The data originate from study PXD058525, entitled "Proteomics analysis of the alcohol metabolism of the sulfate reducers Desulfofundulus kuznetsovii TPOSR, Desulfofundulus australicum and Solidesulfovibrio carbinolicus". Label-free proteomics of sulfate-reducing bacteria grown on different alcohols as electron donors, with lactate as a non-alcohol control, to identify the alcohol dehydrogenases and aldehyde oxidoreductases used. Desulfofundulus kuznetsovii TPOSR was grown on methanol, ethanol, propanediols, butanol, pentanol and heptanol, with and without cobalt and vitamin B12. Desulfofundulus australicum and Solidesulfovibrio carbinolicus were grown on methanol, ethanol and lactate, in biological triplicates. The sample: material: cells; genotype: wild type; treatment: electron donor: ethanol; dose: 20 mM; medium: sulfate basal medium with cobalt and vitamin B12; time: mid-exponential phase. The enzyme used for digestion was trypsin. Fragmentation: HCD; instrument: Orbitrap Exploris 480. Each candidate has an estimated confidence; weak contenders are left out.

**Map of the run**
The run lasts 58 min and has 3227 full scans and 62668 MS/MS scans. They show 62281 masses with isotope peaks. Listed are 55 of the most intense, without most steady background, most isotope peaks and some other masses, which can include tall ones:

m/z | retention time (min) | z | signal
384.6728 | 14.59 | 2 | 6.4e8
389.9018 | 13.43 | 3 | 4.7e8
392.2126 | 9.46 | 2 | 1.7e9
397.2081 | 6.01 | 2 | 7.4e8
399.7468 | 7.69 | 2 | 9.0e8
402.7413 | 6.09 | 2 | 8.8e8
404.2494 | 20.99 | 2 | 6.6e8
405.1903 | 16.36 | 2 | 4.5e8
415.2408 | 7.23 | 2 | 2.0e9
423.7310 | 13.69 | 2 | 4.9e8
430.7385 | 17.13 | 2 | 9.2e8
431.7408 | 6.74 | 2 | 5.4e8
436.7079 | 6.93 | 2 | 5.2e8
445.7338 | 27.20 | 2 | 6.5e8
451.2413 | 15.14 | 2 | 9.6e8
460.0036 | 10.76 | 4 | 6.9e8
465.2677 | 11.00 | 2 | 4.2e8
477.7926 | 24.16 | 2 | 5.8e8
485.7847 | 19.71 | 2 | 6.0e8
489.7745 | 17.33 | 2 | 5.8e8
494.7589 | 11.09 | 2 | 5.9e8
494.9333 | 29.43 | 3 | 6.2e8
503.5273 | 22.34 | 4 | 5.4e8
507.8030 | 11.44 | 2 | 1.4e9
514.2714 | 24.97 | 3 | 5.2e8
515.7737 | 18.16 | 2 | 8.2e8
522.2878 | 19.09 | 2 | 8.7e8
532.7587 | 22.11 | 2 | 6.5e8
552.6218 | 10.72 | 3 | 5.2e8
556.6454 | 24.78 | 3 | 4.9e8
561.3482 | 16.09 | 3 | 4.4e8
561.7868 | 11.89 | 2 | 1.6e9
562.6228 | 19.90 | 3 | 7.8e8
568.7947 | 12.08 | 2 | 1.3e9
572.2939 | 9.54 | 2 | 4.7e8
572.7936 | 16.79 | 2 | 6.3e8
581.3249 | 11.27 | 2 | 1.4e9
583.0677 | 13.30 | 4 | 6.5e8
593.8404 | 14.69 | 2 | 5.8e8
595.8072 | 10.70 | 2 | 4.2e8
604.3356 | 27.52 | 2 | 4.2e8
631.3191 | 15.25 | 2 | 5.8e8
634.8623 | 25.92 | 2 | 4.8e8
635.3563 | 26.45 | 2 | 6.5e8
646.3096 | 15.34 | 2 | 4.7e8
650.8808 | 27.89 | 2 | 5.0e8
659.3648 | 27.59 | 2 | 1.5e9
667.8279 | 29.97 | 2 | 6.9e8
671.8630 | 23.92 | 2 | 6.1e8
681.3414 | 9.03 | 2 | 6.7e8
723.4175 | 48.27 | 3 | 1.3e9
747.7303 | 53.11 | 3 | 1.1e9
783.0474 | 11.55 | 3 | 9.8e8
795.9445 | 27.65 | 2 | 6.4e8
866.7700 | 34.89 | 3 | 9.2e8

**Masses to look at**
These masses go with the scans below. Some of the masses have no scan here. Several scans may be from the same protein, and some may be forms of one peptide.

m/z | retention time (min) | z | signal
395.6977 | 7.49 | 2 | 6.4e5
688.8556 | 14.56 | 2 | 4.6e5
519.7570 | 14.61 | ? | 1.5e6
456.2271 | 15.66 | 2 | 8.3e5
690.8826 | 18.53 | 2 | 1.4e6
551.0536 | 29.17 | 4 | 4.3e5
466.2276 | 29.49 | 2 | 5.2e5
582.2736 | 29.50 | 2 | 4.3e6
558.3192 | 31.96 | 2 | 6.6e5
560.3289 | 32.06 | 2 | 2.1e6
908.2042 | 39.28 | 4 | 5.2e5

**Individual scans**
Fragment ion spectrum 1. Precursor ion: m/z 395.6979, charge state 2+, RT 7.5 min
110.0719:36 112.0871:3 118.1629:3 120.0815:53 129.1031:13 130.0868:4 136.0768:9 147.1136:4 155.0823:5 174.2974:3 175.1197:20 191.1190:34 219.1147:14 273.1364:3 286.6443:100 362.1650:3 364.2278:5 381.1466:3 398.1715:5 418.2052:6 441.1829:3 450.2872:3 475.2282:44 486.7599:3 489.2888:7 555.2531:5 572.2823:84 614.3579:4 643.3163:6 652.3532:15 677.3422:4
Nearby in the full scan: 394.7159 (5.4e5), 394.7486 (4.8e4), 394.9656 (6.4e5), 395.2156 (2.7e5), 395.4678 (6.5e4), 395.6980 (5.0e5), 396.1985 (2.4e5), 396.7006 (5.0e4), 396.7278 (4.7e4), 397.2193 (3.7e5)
Best candidate: FAPGQDR
Confidence: secure, 99%
Source protein: Uncharacterized protein (C3Y92_13425, A0A4P6HS49, Solidesulfovibrio carbinolicus)
Peak identities: 112.0871: imm R-NH3, 120.0815: imm F, 155.0823: int PG, 175.1197: y1, 191.1190: a2, 219.1147: b2, 286.6443: y5^2, 398.1715: int PGQD, 418.2052: y3, 475.2282: y4, 555.2531: y5-NH3, 572.2823: y5, 643.3163: y6

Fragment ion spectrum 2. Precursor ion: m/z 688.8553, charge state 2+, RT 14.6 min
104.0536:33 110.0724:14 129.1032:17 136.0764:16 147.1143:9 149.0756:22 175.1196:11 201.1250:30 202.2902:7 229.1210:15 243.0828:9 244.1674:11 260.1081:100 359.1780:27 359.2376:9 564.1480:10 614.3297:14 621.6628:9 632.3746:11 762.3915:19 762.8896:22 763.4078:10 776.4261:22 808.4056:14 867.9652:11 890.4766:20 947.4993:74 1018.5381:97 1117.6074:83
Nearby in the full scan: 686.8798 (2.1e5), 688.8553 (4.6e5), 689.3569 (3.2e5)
Best candidate: MQVAGNGSTATALR
Confidence: secure, 99%
Source protein: Uncharacterized protein (C3Y92_13425, A0A4P6HS49, Solidesulfovibrio carbinolicus)
Peak identities: 104.0536: imm M, 175.1196: y1, 243.0828: b2-NH3, 260.1081: b2, 359.1780: b3, 359.2376: y3, 614.3297: y13-H2O^2, 632.3746: y6, 776.4261: y8, 890.4766: y9, 947.4993: y10, 1018.5381: y11, 1117.6074: y12

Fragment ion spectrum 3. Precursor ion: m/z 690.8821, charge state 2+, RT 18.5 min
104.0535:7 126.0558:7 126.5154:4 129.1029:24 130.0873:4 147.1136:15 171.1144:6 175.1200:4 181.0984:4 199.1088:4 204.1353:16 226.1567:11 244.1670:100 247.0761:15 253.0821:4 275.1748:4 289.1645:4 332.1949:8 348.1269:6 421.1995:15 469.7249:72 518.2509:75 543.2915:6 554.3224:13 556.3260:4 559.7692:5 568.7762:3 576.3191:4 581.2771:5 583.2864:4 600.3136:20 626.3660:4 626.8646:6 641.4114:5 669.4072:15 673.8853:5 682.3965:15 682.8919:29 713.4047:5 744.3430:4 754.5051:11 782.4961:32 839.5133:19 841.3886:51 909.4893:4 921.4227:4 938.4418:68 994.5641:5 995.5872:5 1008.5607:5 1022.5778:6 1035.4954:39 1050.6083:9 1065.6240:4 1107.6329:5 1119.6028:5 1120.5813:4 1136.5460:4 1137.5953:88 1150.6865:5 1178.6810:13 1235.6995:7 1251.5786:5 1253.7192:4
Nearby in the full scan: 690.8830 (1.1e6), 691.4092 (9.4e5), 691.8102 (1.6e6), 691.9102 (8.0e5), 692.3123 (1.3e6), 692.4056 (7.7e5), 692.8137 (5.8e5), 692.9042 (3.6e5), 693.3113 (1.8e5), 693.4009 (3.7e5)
Best candidate: EVRPEGLAGIDPK
Confidence: probable, 90%
Source protein: Uncharacterized protein (C3Y92_13425, A0A4P6HS49, Solidesulfovibrio carbinolicus)
Peak identities: 129.1029: y1-H2O, 130.0873: y1-NH3, 147.1136: y1, 226.1567: y2-H2O, 244.1670: y2, 626.3660: y12^2, 626.8646: y12^2 isotope, 909.4893: b9, 1022.5778: b10, 1119.6028: b11-H2O, 1120.5813: b11-NH3, 1137.5953: b11
Looks chimeric with: MDTPPPYYENR, charge 2, m/z 691.81; its peaks: 175.1200: y1, 247.0761: b2, 289.1645: y2, 348.1269: b3, 581.2771: y4, 744.3430: y5, 841.3886: y6, 938.4418: y7, 1035.4954: y8, 1136.5460: y9, 1251.5786: y10

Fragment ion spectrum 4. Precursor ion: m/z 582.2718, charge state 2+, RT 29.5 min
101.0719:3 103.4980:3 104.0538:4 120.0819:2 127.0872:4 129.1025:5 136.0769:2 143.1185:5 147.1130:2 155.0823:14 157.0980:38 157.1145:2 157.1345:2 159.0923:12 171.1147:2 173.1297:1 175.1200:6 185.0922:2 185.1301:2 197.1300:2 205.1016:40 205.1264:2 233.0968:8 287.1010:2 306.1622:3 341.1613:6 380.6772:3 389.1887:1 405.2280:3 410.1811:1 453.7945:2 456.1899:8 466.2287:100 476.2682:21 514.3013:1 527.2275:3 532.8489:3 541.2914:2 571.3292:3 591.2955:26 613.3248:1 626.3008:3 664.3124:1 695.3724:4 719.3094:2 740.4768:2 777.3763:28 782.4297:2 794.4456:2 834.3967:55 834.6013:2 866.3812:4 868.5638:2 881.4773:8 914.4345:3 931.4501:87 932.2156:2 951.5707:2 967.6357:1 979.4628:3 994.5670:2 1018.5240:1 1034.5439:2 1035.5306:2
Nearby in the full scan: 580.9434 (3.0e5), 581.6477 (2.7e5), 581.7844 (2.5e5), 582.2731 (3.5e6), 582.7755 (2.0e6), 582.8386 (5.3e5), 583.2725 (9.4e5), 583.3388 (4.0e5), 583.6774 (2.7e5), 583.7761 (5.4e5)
Best candidate: TMPGWDAVMR
Confidence: secure, 99%
Source protein: Ferritin (C3Y92_07775, A0A4V0YQQ6, Solidesulfovibrio carbinolicus)
Peak identities: 104.0538: imm M, 127.0872: int PG-CO, 155.0823: int PG, 159.0923: imm W, 175.1200: y1, 205.1016: a2, 233.0968: b2, 306.1622: y2, 341.1613: int PGW, 380.6772: y6-NH3^2, 389.1887: y6^2, 405.2280: y3, 456.1899: int PGWD, 466.2287: y8^2, 476.2682: y4, 527.2275: int PGWDA, 591.2955: y5, 626.3008: int PGWDAV, 777.3763: y6, 834.3967: y7, 931.4501: y8
Looks chimeric with: GLLSVYQLSGK, charge 2, m/z 582.84; its peaks: 147.1130: y1, 171.1147: b2, 695.3724: y6, 794.4456: y7, 881.4773: y8, 994.5670: y9

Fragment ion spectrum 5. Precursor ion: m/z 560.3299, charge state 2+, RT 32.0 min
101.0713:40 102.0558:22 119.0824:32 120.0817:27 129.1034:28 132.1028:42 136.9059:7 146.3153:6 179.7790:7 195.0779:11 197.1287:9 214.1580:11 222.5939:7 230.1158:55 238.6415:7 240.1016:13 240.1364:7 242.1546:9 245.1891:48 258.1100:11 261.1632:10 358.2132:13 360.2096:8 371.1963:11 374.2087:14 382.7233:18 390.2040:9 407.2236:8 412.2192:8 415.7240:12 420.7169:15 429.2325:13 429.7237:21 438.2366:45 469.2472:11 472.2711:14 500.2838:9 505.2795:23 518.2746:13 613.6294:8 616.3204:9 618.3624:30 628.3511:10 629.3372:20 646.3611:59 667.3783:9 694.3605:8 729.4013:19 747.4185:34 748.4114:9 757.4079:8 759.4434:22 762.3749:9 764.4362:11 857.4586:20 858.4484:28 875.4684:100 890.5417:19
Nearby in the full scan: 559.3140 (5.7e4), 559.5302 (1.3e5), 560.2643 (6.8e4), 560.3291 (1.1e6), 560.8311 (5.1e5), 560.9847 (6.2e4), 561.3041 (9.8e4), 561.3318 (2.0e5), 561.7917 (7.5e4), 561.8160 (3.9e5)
Best candidate: TQKFLEQIL
Confidence: secure, 99%
Source protein: Glutamine ABC transporter ATP-binding protein (glnQ, A0A4P6HZS7, Solidesulfovibrio carbinolicus)
Peak identities: 101.0713: imm Q, 102.0558: imm E, 120.0817: imm F, 132.1028: y1, 230.1158: b2, 240.1016: int EQ-H2O, 245.1891: y2, 258.1100: int EQ, 261.1632: int FL, 358.2132: b3, 371.1963: int LEQ, 374.2087: b6^2, 390.2040: int FLE, 429.2325: b7-H2O^2, 429.7237: b7-NH3^2, 438.2366: b7^2, 505.2795: b4, 618.3624: b5, 729.4013: b6-H2O, 747.4185: b6, 857.4586: b7-H2O, 858.4484: b7-NH3, 875.4684: b7, 890.5417: y7

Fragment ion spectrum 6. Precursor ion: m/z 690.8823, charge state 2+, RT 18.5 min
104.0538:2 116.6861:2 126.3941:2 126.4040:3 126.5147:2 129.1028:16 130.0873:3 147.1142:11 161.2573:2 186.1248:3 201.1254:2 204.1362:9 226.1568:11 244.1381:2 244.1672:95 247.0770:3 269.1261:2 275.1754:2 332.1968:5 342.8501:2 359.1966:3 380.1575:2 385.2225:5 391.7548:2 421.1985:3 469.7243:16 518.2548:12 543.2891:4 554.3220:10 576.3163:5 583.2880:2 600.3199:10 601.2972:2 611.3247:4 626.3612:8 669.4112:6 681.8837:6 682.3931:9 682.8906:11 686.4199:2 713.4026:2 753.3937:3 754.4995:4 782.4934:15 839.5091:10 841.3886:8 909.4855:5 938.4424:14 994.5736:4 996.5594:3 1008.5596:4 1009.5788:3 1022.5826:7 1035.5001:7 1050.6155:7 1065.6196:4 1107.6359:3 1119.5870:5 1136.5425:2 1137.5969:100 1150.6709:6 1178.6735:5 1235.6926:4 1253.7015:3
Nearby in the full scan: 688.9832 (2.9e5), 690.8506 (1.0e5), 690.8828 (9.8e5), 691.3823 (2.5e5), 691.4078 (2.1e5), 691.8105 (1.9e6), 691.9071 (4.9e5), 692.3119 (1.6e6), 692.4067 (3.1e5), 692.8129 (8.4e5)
The same precursor as scan 3 and at about the same time. Shared peaks include that scan's b9, b11, y1, y2 and y12^2.
Best candidate: EVRPEGLAGIDPK
Confidence: secure, 99%
Source protein: Uncharacterized protein (C3Y92_13425, A0A4P6HS49, Solidesulfovibrio carbinolicus)
Peak identities: 129.1028: y1-H2O, 130.0873: y1-NH3, 147.1142: y1, 201.1254: a2, 226.1568: y2-H2O, 244.1672: y2, 359.1966: y3, 385.2225: b3, 611.3247: b5, 626.3612: y12^2, 681.8837: parent-H2O^2, 909.4855: b9, 1119.5870: b11-H2O, 1137.5969: b11
Looks chimeric with: MDTPPPYYENR, charge 2, m/z 691.81; its peaks: 247.0770: b2, 841.3886: y6, 938.4424: y7, 1035.5001: y8, 1136.5425: y9

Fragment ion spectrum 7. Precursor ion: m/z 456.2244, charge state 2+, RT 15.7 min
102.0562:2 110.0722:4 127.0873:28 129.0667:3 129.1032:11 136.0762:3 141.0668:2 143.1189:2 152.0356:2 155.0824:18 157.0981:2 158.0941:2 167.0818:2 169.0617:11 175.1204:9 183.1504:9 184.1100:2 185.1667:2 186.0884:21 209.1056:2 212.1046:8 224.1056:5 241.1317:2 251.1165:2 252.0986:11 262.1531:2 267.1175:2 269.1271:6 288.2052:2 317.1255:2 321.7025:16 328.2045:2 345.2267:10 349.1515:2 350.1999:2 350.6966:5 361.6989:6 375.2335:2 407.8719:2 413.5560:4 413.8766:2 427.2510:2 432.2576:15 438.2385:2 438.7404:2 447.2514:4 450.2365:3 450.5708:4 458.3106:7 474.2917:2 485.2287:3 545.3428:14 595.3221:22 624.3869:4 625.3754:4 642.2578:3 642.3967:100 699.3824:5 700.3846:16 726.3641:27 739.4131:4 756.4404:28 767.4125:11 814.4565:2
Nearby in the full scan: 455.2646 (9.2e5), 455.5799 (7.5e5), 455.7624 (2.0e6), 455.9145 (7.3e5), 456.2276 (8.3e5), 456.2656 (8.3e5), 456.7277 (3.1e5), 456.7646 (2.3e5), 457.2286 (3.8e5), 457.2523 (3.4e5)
Best candidate: unassigned
Part of the spectrum fits: GPNPSLGLR, charge 2, m/z 455.76; its peaks: 155.0824: b2, 175.1204: y1, 288.2052: y2, 345.2267: y3, 458.3106: y4, 545.3428: y5, 642.3967: y6, 756.4404: y7

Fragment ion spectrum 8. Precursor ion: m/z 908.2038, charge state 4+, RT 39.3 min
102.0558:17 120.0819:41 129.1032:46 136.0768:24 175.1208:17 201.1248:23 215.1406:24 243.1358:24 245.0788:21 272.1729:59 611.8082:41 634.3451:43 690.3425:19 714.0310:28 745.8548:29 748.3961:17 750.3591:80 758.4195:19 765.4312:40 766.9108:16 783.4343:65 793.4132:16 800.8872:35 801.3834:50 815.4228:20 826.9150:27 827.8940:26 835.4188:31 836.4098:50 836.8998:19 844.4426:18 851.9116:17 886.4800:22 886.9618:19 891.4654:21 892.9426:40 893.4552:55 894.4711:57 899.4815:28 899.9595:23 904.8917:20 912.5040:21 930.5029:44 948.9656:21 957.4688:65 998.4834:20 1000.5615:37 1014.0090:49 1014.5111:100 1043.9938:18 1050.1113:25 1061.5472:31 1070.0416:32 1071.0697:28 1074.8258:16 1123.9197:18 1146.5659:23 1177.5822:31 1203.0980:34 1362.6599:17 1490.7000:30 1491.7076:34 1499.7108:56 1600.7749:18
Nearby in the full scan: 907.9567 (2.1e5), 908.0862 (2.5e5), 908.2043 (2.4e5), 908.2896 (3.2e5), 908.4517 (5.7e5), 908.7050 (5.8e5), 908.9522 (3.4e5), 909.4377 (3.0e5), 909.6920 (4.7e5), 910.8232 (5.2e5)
Best candidate: EVADRIVFMDEGQILEIATPEQFYSNPQHPR
Confidence: secure, 99%
Source protein: Glutamine ABC transporter ATP-binding protein (glnQ, A0A4P6HZS7, Solidesulfovibrio carbinolicus)
Peak identities: 102.0558: a1, 120.0819: imm F, 136.0768: imm Y, 175.1208: y1, 201.1248: a2, 215.1406: int LE-CO, 243.1358: int LE, 245.0788: int DE, 272.1729: y2, 634.3451: y5, 714.0310: y18^3, 745.8548: b13^2, 748.3961: y6, 750.3591: y12^2, 765.4312: b7-H2O, 783.4343: b7, 800.8872: y13^2, 801.3834: y13^2 isotope, 827.8940: y14-NH3^2, 835.4188: y7, 836.4098: y14^2, 892.9426: y15^2, 912.5040: b8-H2O, 930.5029: b8, 948.9656: y16-NH3^2, 957.4688: y16^2, 998.4834: y8, 1014.0090: y17^2, 1014.5111: y17^2 isotope, 1061.5472: b9, 1362.6599: b12, 1490.7000: b13, 1491.7076: b13 isotope, 1499.7108: y12, 1600.7749: y13

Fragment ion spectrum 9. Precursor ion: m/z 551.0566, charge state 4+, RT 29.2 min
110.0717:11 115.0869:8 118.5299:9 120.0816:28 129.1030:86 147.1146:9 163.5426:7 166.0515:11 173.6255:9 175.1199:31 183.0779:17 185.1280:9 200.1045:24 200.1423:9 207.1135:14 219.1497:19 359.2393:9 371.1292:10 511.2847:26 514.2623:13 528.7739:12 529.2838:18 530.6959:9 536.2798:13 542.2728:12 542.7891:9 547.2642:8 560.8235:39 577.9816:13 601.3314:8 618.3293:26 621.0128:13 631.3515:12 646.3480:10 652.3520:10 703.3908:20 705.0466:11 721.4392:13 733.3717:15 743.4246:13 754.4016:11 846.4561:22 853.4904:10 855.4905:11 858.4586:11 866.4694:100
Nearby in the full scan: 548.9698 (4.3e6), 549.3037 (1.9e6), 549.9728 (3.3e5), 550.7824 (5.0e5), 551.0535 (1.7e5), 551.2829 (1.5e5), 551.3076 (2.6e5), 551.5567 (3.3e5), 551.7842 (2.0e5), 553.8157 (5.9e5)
Best candidate: AQAAKPGATGIDVPAFFEVRR
Confidence: probable, 90%
Source protein: Uncharacterized protein (C3Y92_13425, A0A4P6HS49, Solidesulfovibrio carbinolicus)
Peak identities: 120.0816: imm F, 175.1199: y1, 183.0779: b2-NH3, 200.1045: b2, 200.1423: int AK, 511.2847: y8^2, 560.8235: y9^2, 577.9816: y16^3, 618.3293: y10^2, 703.3908: y12^2, 866.4694: y16^2

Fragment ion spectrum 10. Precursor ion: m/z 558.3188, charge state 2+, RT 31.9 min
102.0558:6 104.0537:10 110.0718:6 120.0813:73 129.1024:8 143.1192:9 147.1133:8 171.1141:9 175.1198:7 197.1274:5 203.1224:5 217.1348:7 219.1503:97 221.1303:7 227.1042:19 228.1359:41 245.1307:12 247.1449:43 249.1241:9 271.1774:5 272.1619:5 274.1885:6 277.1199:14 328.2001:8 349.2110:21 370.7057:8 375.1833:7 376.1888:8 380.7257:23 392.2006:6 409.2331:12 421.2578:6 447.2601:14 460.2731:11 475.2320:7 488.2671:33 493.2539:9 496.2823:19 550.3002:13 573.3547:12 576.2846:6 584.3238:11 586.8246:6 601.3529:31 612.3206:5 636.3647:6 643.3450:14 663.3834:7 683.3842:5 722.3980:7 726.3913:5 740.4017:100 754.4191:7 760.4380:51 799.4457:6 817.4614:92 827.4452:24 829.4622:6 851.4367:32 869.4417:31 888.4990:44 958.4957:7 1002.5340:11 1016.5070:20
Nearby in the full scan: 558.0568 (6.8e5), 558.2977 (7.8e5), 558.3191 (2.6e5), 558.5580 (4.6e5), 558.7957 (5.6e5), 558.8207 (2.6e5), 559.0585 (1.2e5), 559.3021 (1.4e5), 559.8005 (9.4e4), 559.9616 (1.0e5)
Best candidate: GGLAGPLEFVR
Confidence: secure, 99%
Source protein: Uncharacterized protein (C3Y92_13425, A0A4P6HS49, Solidesulfovibrio carbinolicus)
Peak identities: 102.0558: imm E, 120.0813: imm F, 175.1198: y1, 228.1359: b3, 274.1885: y2, 380.7257: y6^2, 409.2331: y7^2, 421.2578: y3, 550.3002: y4, 663.3834: y5, 760.4380: y6, 799.4457: y7-H2O, 817.4614: y7, 888.4990: y8
Looks chimeric with: VFEPFFTTK, charge 2, m/z 558.30; its peaks: 147.1133: y1, 247.1449: b2, 349.2110: y3, 376.1888: b3, 496.2823: y4, 643.3450: y5, 740.4017: y6, 869.4417: y7, 1016.5070: y8

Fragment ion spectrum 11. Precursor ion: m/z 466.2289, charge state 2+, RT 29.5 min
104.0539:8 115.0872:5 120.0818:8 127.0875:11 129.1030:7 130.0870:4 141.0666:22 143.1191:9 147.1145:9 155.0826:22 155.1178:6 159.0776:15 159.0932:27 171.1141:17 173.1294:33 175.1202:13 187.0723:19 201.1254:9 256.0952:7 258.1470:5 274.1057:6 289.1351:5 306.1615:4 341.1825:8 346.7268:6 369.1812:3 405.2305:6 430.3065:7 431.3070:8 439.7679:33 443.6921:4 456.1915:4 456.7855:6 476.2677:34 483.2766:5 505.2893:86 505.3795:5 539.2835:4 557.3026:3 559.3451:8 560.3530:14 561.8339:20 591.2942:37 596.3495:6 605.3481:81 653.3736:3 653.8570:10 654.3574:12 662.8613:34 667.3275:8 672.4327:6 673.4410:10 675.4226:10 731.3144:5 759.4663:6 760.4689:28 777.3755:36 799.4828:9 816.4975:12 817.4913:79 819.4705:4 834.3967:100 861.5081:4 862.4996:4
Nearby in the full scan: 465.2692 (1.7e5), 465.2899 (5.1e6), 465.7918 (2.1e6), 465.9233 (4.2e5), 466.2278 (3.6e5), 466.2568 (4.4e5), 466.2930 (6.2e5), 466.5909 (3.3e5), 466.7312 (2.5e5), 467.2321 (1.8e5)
Compared with scan 4, this peptide measures about 232.09 Da lighter. The two peak together, so the shorter may have broken off the longer in the ion source. Recurring here: scan 4's y1, y2, y3, y4, y5, y6 and y7.
Best candidate: PGWDAVMR
Confidence: secure, 99%
Source protein: Ferritin (C3Y92_07775, A0A4V0YQQ6, Solidesulfovibrio carbinolicus)
Peak identities: 104.0539: imm M, 127.0875: a2, 155.0826: b2, 159.0932: imm W, 175.1202: y1, 289.1351: y2-NH3, 306.1615: y2, 405.2305: y3, 456.1915: b4, 476.2677: y4, 591.2942: y5, 777.3755: y6, 834.3967: y7

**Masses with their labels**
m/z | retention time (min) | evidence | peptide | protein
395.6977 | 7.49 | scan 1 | FAPGQDR | Uncharacterized protein (A0A4P6HS49)
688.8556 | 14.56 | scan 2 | MQVAGNGSTATALR | Uncharacterized protein (A0A4P6HS49)
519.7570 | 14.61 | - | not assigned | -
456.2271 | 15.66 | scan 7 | not assigned | -
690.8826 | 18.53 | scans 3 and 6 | EVRPEGLAGIDPK | Uncharacterized protein (A0A4P6HS49)
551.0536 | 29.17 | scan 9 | AQAAKPGATGIDVPAFFEVRR | Uncharacterized protein (A0A4P6HS49)
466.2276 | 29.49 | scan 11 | PGWDAVMR | Ferritin (A0A4V0YQQ6)
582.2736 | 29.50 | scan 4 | TMPGWDAVMR | Ferritin (A0A4V0YQQ6)
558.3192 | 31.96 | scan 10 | GGLAGPLEFVR | Uncharacterized protein (A0A4P6HS49)
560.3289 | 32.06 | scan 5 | TQKFLEQIL | glnQ
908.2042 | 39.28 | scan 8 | EVADRIVFMDEGQILEIATPEQFYSNPQHPR | glnQ

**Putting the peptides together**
- Scans 1, 2, 3, 6, 9 and 10: 5 peptides of Uncharacterized protein (C3Y92_13425, A0A4P6HS49, Solidesulfovibrio carbinolicus). These scans cover residues 290-302, 877-887, 894-914, 966-972 and 1279-1292 of its 1378 residues.
- Scans 4 and 11: 2 peptides of Ferritin (C3Y92_07775, A0A4V0YQQ6, Solidesulfovibrio carbinolicus). These scans cover residues 72-81 of its 122 residues.
- Scans 5 and 8: 2 peptides of Glutamine ABC transporter ATP-binding protein (glnQ, A0A4P6HZS7, Solidesulfovibrio carbinolicus). These scans cover residues 207-246 of its 246 residues.